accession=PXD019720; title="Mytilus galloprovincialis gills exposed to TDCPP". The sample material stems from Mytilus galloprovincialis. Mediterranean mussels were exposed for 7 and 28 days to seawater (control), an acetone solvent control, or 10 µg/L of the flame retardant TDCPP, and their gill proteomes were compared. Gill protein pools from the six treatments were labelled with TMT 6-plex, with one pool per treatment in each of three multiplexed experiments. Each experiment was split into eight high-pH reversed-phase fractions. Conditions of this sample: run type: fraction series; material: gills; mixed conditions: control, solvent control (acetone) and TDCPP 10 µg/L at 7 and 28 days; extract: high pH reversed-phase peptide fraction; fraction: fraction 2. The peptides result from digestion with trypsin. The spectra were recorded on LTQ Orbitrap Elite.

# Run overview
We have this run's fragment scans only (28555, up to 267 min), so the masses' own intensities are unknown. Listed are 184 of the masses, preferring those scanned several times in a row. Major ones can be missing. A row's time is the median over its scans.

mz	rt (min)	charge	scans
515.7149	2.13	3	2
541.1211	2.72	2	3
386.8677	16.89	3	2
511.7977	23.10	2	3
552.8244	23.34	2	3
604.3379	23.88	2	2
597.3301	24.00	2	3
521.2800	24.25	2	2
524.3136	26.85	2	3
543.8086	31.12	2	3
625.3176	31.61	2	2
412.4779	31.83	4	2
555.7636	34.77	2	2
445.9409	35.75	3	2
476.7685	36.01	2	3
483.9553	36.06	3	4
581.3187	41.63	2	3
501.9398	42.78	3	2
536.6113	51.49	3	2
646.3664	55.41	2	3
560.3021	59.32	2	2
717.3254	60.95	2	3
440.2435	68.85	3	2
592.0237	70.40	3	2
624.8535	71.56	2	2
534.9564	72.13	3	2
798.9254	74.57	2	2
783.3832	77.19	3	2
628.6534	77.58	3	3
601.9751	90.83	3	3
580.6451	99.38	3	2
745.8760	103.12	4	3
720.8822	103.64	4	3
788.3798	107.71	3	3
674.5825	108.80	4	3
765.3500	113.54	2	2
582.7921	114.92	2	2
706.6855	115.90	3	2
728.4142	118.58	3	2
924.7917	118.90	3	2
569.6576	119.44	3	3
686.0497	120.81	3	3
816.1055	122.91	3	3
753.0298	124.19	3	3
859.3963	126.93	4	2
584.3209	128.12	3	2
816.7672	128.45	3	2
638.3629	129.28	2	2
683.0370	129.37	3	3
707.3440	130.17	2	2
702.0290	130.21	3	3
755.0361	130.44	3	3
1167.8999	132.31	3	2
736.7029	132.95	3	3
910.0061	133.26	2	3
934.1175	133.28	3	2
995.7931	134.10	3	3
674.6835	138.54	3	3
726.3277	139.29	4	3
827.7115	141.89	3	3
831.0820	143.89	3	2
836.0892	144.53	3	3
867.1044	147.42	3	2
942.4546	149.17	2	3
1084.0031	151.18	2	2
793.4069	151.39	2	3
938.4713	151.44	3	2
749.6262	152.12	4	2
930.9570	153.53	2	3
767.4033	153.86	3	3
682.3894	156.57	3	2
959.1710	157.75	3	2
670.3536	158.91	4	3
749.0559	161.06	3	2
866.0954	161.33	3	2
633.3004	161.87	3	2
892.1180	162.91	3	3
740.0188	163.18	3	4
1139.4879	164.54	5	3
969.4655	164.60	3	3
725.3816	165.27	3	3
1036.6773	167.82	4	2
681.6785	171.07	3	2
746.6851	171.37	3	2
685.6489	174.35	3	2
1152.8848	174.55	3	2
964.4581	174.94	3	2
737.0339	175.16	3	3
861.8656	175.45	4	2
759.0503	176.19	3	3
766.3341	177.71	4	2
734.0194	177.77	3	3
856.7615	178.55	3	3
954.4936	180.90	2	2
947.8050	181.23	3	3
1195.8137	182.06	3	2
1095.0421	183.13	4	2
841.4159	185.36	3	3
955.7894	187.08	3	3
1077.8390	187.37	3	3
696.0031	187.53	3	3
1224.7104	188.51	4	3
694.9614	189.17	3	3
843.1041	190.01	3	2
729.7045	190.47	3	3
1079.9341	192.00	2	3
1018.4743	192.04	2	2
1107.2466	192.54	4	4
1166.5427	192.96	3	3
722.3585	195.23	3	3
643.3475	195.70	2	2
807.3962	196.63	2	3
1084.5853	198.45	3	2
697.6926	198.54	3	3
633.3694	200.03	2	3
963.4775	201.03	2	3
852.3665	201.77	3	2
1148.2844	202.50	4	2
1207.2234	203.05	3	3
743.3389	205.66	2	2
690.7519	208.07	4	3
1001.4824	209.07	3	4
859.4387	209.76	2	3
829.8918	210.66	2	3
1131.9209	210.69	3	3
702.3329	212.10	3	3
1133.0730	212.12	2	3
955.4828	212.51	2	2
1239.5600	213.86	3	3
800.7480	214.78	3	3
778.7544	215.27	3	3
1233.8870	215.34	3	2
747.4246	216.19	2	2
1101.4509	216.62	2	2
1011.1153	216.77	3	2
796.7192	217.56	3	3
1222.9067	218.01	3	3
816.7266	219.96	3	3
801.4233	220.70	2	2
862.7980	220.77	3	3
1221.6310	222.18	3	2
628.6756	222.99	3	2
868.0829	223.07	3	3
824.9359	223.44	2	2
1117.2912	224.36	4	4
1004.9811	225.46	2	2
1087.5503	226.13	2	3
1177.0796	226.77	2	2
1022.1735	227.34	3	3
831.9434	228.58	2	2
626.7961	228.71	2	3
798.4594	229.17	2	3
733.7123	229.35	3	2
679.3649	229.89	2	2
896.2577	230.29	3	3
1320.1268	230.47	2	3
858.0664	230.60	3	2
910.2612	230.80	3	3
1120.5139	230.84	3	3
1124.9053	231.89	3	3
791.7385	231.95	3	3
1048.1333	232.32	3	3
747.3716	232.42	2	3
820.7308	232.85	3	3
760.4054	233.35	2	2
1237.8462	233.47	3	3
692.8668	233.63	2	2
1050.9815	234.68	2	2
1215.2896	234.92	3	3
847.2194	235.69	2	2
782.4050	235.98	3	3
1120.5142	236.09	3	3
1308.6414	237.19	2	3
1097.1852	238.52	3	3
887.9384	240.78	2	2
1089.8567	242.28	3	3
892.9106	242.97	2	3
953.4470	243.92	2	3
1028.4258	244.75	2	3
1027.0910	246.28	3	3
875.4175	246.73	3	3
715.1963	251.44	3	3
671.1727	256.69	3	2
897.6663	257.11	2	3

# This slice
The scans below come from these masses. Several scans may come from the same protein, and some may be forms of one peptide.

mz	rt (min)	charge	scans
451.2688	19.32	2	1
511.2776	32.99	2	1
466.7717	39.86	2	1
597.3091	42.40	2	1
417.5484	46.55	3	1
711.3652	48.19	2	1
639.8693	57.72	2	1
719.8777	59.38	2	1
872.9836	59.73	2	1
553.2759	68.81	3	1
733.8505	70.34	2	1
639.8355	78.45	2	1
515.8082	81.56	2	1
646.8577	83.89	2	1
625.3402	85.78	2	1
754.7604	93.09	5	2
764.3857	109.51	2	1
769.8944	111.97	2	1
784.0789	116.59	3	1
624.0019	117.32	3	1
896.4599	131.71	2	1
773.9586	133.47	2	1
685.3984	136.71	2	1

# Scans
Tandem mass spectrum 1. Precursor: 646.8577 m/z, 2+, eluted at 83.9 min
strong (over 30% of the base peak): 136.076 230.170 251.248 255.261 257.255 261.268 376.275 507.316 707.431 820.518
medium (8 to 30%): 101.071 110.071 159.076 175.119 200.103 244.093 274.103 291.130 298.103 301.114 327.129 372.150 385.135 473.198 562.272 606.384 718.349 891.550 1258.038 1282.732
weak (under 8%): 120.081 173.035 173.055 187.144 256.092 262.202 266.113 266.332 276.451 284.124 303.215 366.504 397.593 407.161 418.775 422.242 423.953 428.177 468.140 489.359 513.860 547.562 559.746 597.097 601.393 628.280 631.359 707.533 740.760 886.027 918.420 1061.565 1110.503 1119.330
What each peak is:
imm(Q)	101.071
b2+	159.076
intact tag	230.170
b3-H2O+	256.092
b3+	274.103
internal GDQ	301.114
internal GDQA	372.150
y1+	376.275
b4-NH3+	385.135
b5+	473.198
y2+	507.316
y3+	606.384
y4+	707.431
y5+	820.518
y6+	891.550
Proposed peptide: TGDQAITVMK[+229.1629] - secure, 99%
From: ODAD1 central coiled coil region domain-containing protein (MGAL_10B011298, A0A8B6CX54)

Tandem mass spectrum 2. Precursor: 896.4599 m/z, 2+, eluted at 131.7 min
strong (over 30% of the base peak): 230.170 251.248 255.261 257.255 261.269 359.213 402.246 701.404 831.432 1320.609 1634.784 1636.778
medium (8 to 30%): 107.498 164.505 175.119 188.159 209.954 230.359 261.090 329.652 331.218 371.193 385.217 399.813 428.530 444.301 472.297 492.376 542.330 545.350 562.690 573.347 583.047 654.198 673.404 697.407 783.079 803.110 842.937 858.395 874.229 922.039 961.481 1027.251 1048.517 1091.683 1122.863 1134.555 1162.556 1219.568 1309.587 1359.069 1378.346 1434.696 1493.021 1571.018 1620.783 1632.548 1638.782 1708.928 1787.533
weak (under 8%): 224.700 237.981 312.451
What each peak is:
y1+	175.119
intact tag	230.170
a1+	331.218
b1+	359.213
y3-NH3+	385.217
y3+	402.246
a2+	444.301
b2+	472.297
a3+	545.350
b3+	573.347
a4+	673.404
b4+	701.404
y7+	831.432
b6+	961.481
b7+	1048.517
b8+	1162.556
y10+	1219.568
y11+	1320.609
Proposed peptide: [+229.1629]-EITQMESNIDNLR - secure, 99%
From: Tektin (MGAL_10B089700, A0A8B6FPY5)

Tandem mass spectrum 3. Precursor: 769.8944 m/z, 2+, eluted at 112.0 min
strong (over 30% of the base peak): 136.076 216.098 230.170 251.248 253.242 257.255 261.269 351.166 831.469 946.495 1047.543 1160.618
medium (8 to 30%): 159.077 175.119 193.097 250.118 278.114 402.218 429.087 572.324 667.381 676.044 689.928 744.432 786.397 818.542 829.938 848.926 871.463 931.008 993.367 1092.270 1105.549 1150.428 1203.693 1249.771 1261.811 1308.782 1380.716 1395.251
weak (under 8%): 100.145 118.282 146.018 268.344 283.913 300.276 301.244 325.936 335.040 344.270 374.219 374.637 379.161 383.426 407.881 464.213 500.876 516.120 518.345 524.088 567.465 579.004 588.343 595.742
What each peak is:
imm(Y)	136.076
b2+	159.077
y1+	175.119
b3+	216.098
internal GGY	278.114
a4+	351.166
b4+	379.161
y5+	588.343
y7+	744.432
y8+	831.469
y9+	946.495
y10+	1047.543
y11+	1160.618
y13+	1380.716
Proposed peptide: TGGYLTDSGVVNLSR - secure, 99%
From: 5'-3' exoribonuclease (MGAL_10B029655, A0A8B6HRC5)

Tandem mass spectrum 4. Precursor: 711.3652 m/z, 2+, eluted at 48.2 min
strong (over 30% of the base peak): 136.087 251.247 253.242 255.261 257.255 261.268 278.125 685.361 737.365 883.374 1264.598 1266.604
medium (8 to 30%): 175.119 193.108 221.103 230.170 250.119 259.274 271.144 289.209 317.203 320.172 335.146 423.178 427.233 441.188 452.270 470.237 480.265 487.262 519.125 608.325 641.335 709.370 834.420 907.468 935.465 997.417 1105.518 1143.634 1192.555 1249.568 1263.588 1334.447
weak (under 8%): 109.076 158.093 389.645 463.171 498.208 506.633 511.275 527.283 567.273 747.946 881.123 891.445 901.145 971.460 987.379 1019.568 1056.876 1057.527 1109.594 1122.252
What each peak is:
y1-NH3+	158.093
y1+	175.119
intact tag	230.170
a1+	289.209
b1+	317.203
a2+	452.270
y4-NH3+	470.237
b2+	480.265
y4+	487.262
b3+	608.325
y6+	685.361
a4+	709.370
b4+	737.365
b5+	834.420
a6+	907.468
b6+	935.465
y9+	1105.518
Proposed peptide: [+229.1629]-SYQEPTPSQR - secure, 99%
From: Calponin-homology (CH) domain-containing protein (MGAL_10B064526, A0A8B6E5J1)

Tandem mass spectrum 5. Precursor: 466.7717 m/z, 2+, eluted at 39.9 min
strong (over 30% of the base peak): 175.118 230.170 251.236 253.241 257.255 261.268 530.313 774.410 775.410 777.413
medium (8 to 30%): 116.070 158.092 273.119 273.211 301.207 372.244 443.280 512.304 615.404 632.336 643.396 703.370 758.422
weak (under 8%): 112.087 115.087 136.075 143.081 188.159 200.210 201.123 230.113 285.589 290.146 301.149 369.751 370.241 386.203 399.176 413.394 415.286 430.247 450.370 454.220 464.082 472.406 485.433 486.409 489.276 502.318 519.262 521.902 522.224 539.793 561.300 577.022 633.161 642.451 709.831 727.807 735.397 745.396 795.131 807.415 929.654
What each peak is:
imm(R-NH3)	112.087
y1-NH3+	158.092
y1+	175.118
internal AAS	230.113
intact tag	230.170
y2-NH3+	273.119
a1+	273.211
y2+	290.146
b1+	301.207
b2+	372.244
y3-NH3+	386.203
a3+	415.286
b3+	443.280
a4+	502.318
b4-H2O+	512.304
b4+	530.313
y5+	561.300
a5+	615.404
y6+	632.336
b5+	643.396
b6+	758.422
Proposed peptide: [+229.1629]-AAASLDR - probable, 85%
From: E1 ubiquitin-activating enzyme (MGAL_10B049942, A0A8B6GA17)

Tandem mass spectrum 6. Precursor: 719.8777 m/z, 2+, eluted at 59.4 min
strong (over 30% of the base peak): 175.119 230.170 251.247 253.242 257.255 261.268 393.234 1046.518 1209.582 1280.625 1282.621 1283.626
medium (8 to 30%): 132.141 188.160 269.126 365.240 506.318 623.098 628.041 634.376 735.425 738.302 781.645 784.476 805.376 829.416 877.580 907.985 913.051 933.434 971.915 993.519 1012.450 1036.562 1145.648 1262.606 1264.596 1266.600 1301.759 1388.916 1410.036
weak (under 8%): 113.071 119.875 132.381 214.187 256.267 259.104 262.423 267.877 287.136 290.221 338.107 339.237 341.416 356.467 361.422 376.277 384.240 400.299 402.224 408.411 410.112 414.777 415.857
What each peak is:
y1+	175.119
intact tag	230.170
y2-NH3+	287.136
a1+	365.240
b1+	393.234
b2+	506.318
b3+	634.376
b4+	735.425
y8+	805.376
y9+	933.434
b7+	993.519
y10+	1046.518
Proposed peptide: [+229.1629]-YLQTNSGAAER - secure, 99%
From: Echinoderm microtubule-associated protein-like 6 (MGAL_10B049191, A0A8B6BJR3)

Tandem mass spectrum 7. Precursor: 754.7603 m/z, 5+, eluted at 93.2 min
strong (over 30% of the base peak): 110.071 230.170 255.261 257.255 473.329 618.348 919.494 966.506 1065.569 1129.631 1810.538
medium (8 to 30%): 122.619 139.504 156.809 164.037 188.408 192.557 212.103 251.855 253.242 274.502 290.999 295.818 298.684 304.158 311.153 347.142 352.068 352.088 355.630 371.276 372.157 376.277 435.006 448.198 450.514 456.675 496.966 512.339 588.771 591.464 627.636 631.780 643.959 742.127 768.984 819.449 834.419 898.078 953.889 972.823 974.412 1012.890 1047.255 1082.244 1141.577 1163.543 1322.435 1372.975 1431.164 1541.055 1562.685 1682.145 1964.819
What each peak is: no ion series assigned
Proposed peptide: no peptide assigned

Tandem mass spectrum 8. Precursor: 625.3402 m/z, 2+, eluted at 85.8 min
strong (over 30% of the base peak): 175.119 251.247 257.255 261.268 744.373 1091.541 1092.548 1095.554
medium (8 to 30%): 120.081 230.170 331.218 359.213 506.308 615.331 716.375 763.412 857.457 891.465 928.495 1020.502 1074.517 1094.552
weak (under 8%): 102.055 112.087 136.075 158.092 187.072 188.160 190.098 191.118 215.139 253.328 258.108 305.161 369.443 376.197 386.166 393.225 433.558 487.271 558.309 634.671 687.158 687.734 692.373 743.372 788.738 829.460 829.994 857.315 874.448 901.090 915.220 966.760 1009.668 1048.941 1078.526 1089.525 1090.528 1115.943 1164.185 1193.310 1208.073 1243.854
What each peak is:
imm(E)	102.055
imm(R-NH3)	112.087
imm(F)	120.081
y1-NH3+	158.092
y1+	175.119
intact tag	230.170
internal AGE	258.108
y2-NH3+	305.161
a1+	331.218
b1+	359.213
y3-NH3+	376.197
internal QAGE	386.166
y3+	393.225
b2+	487.271
y4+	506.308
b3+	558.309
b4+	615.331
y6+	692.373
a5+	716.375
b5+	744.373
y7+	763.412
a6+	829.460
b6+	857.457
y8-NH3+	874.448
y8+	891.465
b7+	928.495
Proposed peptide: [+229.1629]-EQAGEIAFR - secure, 99%
From: Rho GTPase-activating protein 8 (MGAL_10B034642, A0A8B6DT77)

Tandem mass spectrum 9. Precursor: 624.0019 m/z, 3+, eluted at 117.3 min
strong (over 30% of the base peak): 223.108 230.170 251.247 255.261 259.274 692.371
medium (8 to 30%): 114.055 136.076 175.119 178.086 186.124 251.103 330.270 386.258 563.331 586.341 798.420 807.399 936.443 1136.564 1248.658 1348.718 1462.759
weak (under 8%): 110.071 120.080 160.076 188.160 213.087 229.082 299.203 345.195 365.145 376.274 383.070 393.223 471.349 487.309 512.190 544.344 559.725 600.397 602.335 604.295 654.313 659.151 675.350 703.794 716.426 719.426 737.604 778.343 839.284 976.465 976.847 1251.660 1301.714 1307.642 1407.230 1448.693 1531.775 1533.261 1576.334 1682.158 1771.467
What each peak is:
imm(F)	120.080
imm(Y)	136.076
y1+	175.119
a2+	223.108
intact tag	230.170
b2+	251.103
b3+	365.145
y3+	393.223
y5+	563.331
internal K[+229.1629]ED	602.335
y6-NH3+	675.350
y6+	692.371
y7+	807.399
y8+	936.443
b12-NH3+	1531.775
Proposed peptide: SYNVLK[+229.1629]EDEGIAFR - secure, 99%
From: thioredoxin-dependent peroxiredoxin (MGAL_10B024559, A0A8B6FK09)

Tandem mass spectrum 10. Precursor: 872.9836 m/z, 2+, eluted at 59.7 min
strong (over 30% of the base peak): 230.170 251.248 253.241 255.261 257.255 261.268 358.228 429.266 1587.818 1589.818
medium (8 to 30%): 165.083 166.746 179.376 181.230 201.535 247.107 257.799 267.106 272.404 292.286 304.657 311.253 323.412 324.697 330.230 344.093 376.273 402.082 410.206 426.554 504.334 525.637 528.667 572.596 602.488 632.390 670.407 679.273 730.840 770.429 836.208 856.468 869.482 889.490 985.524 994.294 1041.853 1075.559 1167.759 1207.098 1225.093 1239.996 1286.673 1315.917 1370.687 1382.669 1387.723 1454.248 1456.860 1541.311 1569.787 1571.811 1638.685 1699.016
What each peak is:
intact tag	230.170
a1+	330.230
b1+	358.228
y1+	376.273
b2+	429.266
y2+	504.334
y3+	632.390
b4+	670.407
b6+	856.468
y5+	889.490
b7+	985.524
y7+	1075.559
y10+	1387.723
Proposed peptide: [+229.1629]-QALQGEEQQQK[+229.1629] - secure, 99%
From: ODAD1 central coiled coil region domain-containing protein (MGAL_10B011298, A0A8B6CX54)

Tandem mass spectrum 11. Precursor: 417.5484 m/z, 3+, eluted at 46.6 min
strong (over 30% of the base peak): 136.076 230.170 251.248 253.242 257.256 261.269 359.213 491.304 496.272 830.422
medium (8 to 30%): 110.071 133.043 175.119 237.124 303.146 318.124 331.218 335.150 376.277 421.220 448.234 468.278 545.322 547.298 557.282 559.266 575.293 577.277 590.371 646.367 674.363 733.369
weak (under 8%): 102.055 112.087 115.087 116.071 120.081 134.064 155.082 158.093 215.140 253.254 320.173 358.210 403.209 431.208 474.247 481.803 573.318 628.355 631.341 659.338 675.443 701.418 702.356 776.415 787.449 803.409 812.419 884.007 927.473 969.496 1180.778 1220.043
What each peak is:
imm(E)	102.055
imm(R-NH3)	112.087
imm(C(cam))	133.043
imm(Y)	136.076
y1-NH3+	158.093
y1+	175.119
a2+	237.124
y2-NH3+	318.124
y2+	335.150
b3-H2O+	403.209
b3+	421.220
y3-NH3+	431.208
y3+	448.234
internal YRPG	474.247
a5+	547.298
b5-H2O+	557.282
y4-H2O+	559.266
b5+	575.293
y4+	577.277
a6+	646.367
b6+	674.363
y6+	733.369
b7+	803.409
y7+	830.422
y8-NH3+	969.496
Proposed peptide: TYRPGVELC[+57.0215]R - secure, 99%
From: Tektin (MGAL_10B089700, A0A8B6FPY5)

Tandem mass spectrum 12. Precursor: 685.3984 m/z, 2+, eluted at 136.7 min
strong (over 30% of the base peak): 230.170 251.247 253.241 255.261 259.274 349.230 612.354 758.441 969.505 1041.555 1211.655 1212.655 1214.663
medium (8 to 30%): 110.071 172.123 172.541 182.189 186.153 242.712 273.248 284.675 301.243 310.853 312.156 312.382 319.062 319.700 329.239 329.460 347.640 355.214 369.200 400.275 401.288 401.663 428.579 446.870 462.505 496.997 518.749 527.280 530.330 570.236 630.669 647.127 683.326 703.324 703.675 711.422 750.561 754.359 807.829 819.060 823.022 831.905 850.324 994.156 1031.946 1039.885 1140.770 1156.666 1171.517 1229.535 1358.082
What each peak is:
intact tag	230.170
a1+	301.243
internal PDV	312.156
b1+	329.239
b2+	400.275
y3+	401.288
y4+	530.330
internal PDVEE	570.236
b4+	612.354
internal PDVEEI	683.326
b5+	711.422
y6+	758.441
b7+	969.505
y9+	1041.555
Proposed peptide: [+229.1629]-VAPDVEEIIR - secure, 99%
From: ALMS motif domain-containing protein (MGAL_10B066183, A0A8B6FYH3)

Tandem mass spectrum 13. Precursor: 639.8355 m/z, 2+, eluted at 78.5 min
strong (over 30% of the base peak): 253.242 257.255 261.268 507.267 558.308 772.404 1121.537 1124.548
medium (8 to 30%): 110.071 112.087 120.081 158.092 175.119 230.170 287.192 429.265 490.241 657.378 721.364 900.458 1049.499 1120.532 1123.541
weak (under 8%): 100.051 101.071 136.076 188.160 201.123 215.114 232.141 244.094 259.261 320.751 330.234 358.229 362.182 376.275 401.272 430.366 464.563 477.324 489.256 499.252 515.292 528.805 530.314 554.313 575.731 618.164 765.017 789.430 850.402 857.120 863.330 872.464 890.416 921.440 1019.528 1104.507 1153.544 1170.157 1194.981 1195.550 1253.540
What each peak is:
imm(Q)	101.071
imm(R-NH3)	112.087
imm(F)	120.081
y1-NH3+	158.092
y1+	175.119
y2-NH3+	215.114
intact tag	230.170
y2+	232.141
b1+	287.192
a2+	330.234
b2+	358.229
y3-NH3+	362.182
a3+	401.272
b3+	429.265
y4-H2O+	489.256
y4-NH3+	490.241
y4+	507.267
a4+	530.314
b4+	558.308
b5+	657.378
y6+	721.364
b6+	772.404
y7+	850.402
a7+	872.464
b7+	900.458
y8+	921.440
Proposed peptide: [+229.1629]-GAAEVDQFGR - secure, 99%
From: ALMS motif domain-containing protein (MGAL_10B066183, A0A8B6FYH3)

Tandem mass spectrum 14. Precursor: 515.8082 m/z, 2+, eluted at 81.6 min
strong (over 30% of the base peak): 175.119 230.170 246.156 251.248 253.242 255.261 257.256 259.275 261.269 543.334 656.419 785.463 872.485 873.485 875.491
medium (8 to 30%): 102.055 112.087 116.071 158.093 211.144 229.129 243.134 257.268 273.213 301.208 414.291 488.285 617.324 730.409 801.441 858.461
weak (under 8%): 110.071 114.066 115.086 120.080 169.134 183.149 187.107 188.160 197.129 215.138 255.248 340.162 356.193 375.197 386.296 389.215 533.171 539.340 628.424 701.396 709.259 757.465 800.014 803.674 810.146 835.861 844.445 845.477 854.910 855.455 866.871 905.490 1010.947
What each peak is:
imm(E)	102.055
imm(R-NH3)	112.087
y1-NH3+	158.093
y1+	175.119
y2-NH3+	229.129
intact tag	230.170
y2+	246.156
a1+	273.213
b1+	301.208
y3+	375.197
a2+	386.296
b2+	414.291
y4+	488.285
b3+	543.334
y5+	617.324
a4+	628.424
b4+	656.419
y6+	730.409
a5+	757.465
b5+	785.463
Proposed peptide: [+229.1629]-ALEIEAR - secure, 98%
From: Dystonin (MGAL_10B005240, A0A8B6H9N8)

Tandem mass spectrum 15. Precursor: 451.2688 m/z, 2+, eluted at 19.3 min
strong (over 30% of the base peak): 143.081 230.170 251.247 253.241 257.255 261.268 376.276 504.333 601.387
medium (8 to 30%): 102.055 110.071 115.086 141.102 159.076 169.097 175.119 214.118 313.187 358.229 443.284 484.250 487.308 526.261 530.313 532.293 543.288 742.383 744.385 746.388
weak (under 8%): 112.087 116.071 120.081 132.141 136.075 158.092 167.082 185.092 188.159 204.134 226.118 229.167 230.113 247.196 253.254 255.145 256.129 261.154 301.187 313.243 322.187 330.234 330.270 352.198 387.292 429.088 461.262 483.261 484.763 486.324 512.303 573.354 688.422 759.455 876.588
What each peak is:
a2+	115.086
b2+	143.081
b3+	214.118
internal AAS	230.113
intact tag	230.170
internal ASP	256.129
y1+	376.276
y2-H2O+	486.324
y2-NH3+	487.308
y2+	504.333
b6+	526.261
y3+	601.387
y4+	688.422
y5+	759.455
Proposed peptide: AAASPQK[+229.1629] - secure, 98%
From: Nucleolin (MGAL_10B047439, A0A8B6EPX2)

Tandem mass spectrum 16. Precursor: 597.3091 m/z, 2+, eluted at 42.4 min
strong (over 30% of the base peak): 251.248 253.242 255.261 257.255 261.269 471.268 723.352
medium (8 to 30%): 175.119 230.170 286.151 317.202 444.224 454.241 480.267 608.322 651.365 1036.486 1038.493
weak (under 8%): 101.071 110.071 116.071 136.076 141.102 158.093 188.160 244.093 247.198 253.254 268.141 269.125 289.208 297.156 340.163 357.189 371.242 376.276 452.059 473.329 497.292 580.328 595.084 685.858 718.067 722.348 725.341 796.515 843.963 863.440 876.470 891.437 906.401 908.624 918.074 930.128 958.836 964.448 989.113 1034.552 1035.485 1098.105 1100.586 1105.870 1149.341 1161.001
What each peak is:
imm(Q)	101.071
imm(Y)	136.076
y1-NH3+	158.093
y1+	175.119
intact tag	230.170
y2-NH3+	286.151
a1+	289.208
internal PAQ	297.156
b1+	317.202
y3-NH3+	357.189
y4-NH3+	454.241
y4+	471.268
b2+	480.267
a3+	580.328
b3+	608.322
b4+	723.352
b6+	891.437
Proposed peptide: [+229.1629]-SYQDPAQR - probable, 85%
From: Calponin-homology (CH) domain-containing protein (MGAL_10B064526, A0A8B6E5J1)

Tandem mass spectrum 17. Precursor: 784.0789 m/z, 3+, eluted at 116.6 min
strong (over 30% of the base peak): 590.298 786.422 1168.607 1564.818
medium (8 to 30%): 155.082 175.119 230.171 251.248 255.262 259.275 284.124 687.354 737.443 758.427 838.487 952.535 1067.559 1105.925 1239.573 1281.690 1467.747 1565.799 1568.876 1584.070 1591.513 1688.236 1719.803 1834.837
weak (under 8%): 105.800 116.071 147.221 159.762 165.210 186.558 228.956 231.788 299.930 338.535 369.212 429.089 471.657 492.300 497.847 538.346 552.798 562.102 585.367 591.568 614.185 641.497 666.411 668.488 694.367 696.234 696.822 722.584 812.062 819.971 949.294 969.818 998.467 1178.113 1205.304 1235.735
What each peak is:
internal PG	155.082
y1+	175.119
intact tag	230.171
internal PGE	284.124
y4+	538.346
b4+	590.298
y5+	666.411
b5+	687.354
y6+	737.443
a6+	758.427
b6+	786.422
y7+	838.487
y8+	952.535
y9+	1067.559
y10+	1168.607
y11+	1281.690
y13+	1467.747
y14+	1564.818
Proposed peptide: [+229.1629]-GTSDPVPGELTDNTAQHLIR - secure, 99%
From: Deleted in lung and esophageal cancer protein 1 (MGAL_10B017190, A0A8B6CZ47)

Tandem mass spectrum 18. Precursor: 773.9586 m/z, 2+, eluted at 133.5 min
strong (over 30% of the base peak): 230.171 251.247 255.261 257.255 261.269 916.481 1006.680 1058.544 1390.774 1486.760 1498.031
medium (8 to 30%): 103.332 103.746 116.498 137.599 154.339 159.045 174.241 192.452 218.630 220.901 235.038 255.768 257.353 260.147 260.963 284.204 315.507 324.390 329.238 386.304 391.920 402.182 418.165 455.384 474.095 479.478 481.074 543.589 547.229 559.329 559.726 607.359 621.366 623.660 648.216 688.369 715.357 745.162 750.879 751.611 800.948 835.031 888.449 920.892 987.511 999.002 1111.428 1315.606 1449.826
What each peak is:
intact tag	230.171
b1+	329.238
b3+	559.329
b4+	688.369
b6+	916.481
b7+	987.511
b8+	1058.544
Proposed peptide: [+229.1629]-VTEEIDAAIK[+229.1629] - probable, 90%
From: Formimidoyltransferase-cyclodeaminase (MGAL_10B006279, A0A8B6BG81)

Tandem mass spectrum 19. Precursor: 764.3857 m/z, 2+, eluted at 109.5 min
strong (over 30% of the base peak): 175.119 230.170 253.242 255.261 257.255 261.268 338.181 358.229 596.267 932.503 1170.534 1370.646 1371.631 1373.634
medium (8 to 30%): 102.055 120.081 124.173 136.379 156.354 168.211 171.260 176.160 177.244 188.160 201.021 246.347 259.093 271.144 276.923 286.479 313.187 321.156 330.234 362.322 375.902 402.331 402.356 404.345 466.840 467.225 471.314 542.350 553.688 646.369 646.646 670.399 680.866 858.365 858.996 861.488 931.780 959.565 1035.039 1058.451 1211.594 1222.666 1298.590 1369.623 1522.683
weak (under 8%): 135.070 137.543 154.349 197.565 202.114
What each peak is:
imm(E)	102.055
imm(F)	120.081
y1+	175.119
intact tag	230.170
internal LAQ	313.187
y2-NH3+	321.156
a1+	330.234
y2+	338.181
b1+	358.229
y3+	467.225
b2+	471.314
b3+	542.350
y4+	596.267
y6+	858.365
b6+	932.503
y9+	1170.534
Proposed peptide: [+229.1629]-QLAQFDEEYR - secure, 99%
From: Uncharacterized protein (MGAL_10B085788, A0A8B6CVJ5)

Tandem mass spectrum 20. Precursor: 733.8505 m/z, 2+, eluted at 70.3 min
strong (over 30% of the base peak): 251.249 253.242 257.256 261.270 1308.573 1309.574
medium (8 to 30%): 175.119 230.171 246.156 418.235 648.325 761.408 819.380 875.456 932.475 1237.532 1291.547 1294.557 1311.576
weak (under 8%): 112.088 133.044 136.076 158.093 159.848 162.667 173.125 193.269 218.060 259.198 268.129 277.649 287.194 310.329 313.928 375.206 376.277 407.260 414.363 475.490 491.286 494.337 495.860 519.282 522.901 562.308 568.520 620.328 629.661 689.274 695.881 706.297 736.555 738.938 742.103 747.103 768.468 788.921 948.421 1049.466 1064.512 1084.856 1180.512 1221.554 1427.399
What each peak is:
imm(R-NH3)	112.088
imm(C(cam))	133.044
y1-NH3+	158.093
y1+	175.119
intact tag	230.171
y2+	246.156
a1+	259.198
b1+	287.194
b2+	418.235
a3+	491.286
b3+	519.282
a4+	620.328
b4+	648.325
y6-NH3+	689.274
y6+	706.297
b5+	761.408
y7+	819.380
b6+	875.456
b7+	932.475
y8+	948.421
y9+	1049.466
y10+	1180.512
b9+	1221.554
Proposed peptide: [+229.1629]-GMTELNGC[+57.0215]EAR - secure, 99%
From: E1 ubiquitin-activating enzyme (MGAL_10B049942, A0A8B6GA17)

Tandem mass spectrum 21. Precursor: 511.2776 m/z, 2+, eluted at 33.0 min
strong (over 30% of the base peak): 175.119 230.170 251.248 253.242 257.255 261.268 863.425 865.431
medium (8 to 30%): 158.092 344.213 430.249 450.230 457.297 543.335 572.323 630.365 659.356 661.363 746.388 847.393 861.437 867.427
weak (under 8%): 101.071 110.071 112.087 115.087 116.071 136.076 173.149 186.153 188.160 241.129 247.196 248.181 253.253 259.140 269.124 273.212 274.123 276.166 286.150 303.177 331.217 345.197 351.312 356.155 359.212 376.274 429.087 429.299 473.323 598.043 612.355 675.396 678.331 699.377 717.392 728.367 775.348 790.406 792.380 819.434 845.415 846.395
What each peak is:
imm(R-NH3)	112.087
y1-NH3+	158.092
y1+	175.119
intact tag	230.170
y2-NH3+	259.140
y2+	276.166
b1+	344.213
a2+	429.299
y4+	450.230
b2+	457.297
b3+	572.323
b4+	659.356
b5+	746.388
Proposed peptide: [+229.1629]-NLDSSTR - favoured, 80%
From: 5'-nucleotidase (MGAL_10B076097, A0A8B6C013), if the peptide is right

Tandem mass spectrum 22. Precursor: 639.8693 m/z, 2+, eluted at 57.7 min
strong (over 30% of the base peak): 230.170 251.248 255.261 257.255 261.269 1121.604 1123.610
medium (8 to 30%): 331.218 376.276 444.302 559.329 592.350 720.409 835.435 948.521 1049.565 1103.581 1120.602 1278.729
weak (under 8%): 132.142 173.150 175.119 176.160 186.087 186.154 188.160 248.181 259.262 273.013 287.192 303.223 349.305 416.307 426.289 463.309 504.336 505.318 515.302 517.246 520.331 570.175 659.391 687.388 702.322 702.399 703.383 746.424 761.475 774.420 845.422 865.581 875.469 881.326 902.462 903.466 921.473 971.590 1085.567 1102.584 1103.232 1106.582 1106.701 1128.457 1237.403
What each peak is:
intact tag	230.170
a1+	303.223
b1+	331.218
y1+	376.276
a2+	416.307
b2-H2O+	426.289
b2+	444.302
y2+	505.318
b3+	559.329
y3+	592.350
a4+	659.391
b4+	687.388
y4-H2O+	702.399
y4-NH3+	703.383
y4+	720.409
a5+	746.424
b5+	774.420
y5+	835.435
a6+	875.469
b6+	903.466
y6+	948.521
prec+	1278.729
Proposed peptide: [+229.1629]-TIDQSEK[+229.1629] - secure, 99%
From: Tektin (MGAL_10B089700, A0A8B6FPY5)

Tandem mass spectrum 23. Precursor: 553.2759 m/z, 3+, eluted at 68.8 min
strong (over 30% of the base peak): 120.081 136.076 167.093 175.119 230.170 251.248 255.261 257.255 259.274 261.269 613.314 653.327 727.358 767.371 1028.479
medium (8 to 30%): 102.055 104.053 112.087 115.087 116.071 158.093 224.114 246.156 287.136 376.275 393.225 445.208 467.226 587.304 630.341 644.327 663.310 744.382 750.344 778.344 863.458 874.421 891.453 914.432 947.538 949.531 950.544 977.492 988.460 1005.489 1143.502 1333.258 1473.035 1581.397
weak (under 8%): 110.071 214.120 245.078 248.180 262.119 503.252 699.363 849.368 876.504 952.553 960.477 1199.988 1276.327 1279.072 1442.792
What each peak is:
imm(E)	102.055
imm(R-NH3)	112.087
imm(F)	120.081
imm(Y)	136.076
y1-NH3+	158.093
y1+	175.119
internal NV	214.120
intact tag	230.170
internal ED	245.078
internal NF	262.119
y2-NH3+	287.136
y3+	467.226
b6++	503.252
b8-H2O++	587.304
b3-NH3+	613.314
b3+	630.341
y5+	653.327
b4-NH3+	727.358
b4+	744.382
y6-NH3+	750.344
y6+	767.371
a5+	863.458
b5-NH3+	874.421
b5+	891.453
y7+	914.432
b6-NH3+	988.460
b6+	1005.489
y8+	1028.479
y9+	1143.502
Proposed peptide: [+229.1629]-REDNFNVSYER - secure, 99%
From: Calponin-homology (CH) domain-containing protein (MGAL_10B064526, A0A8B6E5J1)

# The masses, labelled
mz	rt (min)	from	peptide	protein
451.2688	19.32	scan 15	AAASPQK[+229.1629]	Nucleolin (A0A8B6EPX2)
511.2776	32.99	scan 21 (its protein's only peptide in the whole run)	[+229.1629]-NLDSSTR (uncertain)	5'-nucleotidase (A0A8B6C013), if the peptide is right (rests on one peptide)
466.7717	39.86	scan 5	[+229.1629]-AAASLDR	E1 ubiquitin-activating enzyme (A0A8B6GA17)
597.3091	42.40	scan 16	[+229.1629]-SYQDPAQR	Calponin-homology (CH) domain-containing protein (A0A8B6E5J1)
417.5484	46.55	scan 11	TYRPGVELC[+57.0215]R	Tektin (A0A8B6FPY5)
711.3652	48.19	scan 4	[+229.1629]-SYQEPTPSQR	Calponin-homology (CH) domain-containing protein (A0A8B6E5J1)
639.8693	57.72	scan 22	[+229.1629]-TIDQSEK[+229.1629]	Tektin (A0A8B6FPY5)
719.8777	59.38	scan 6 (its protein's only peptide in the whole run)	[+229.1629]-YLQTNSGAAER	Echinoderm microtubule-associated protein-like 6 (A0A8B6BJR3) (rests on one peptide)
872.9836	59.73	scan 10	[+229.1629]-QALQGEEQQQK[+229.1629]	ODAD1 central coiled coil region domain-containing protein (A0A8B6CX54)
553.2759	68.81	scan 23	[+229.1629]-REDNFNVSYER	Calponin-homology (CH) domain-containing protein (A0A8B6E5J1)
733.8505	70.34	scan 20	[+229.1629]-GMTELNGC[+57.0215]EAR	E1 ubiquitin-activating enzyme (A0A8B6GA17)
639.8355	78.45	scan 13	[+229.1629]-GAAEVDQFGR	ALMS motif domain-containing protein (A0A8B6FYH3)
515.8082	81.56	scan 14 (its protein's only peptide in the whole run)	[+229.1629]-ALEIEAR	Dystonin (A0A8B6H9N8) (rests on one peptide)
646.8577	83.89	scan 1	TGDQAITVMK[+229.1629]	ODAD1 central coiled coil region domain-containing protein (A0A8B6CX54)
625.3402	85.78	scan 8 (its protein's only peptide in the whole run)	[+229.1629]-EQAGEIAFR	Rho GTPase-activating protein 8 (A0A8B6DT77) (rests on one peptide)
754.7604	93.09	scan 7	no label	-
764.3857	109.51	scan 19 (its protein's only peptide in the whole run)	[+229.1629]-QLAQFDEEYR	Uncharacterized protein (A0A8B6CVJ5) (rests on one peptide)
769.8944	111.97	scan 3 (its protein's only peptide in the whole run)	TGGYLTDSGVVNLSR	5'-3' exoribonuclease (A0A8B6HRC5) (rests on one peptide)
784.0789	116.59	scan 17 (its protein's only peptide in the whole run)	[+229.1629]-GTSDPVPGELTDNTAQHLIR	Deleted in lung and esophageal cancer protein 1 (A0A8B6CZ47) (rests on one peptide)
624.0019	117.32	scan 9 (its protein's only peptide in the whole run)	SYNVLK[+229.1629]EDEGIAFR	thioredoxin-dependent peroxiredoxin (A0A8B6FK09) (rests on one peptide)
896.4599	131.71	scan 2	[+229.1629]-EITQMESNIDNLR	Tektin (A0A8B6FPY5)
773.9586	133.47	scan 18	[+229.1629]-VTEEIDAAIK[+229.1629]	Formimidoyltransferase-cyclodeaminase (A0A8B6BG81)
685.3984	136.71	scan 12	[+229.1629]-VAPDVEEIIR	ALMS motif domain-containing protein (A0A8B6FYH3)

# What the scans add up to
- Scans 1 and 10: 2 peptides of ODAD1 central coiled coil region domain-containing protein (MGAL_10B011298, A0A8B6CX54). These scans cover residues 92-101 and 289-299 of its 566 residues.
- Scans 2, 11 and 22: 3 peptides of Tektin (MGAL_10B089700, A0A8B6FPY5). These scans cover residues 195-201, 330-342 and 363-372 of its 449 residues.
- Scans 4, 16 and 23: 3 peptides of Calponin-homology (CH) domain-containing protein (MGAL_10B064526, A0A8B6E5J1). These scans cover residues 1187-1204 and 1349-1359 of its 1630 residues.
- Scans 5 and 20: 2 peptides of E1 ubiquitin-activating enzyme (MGAL_10B049942, A0A8B6GA17). These scans cover residues 142-148 and 245-255 of its 1045 residues.
- Scans 12 and 13: 2 peptides of ALMS motif domain-containing protein (MGAL_10B066183, A0A8B6FYH3). These scans cover residues 101-110 and 270-279 of its 1779 residues.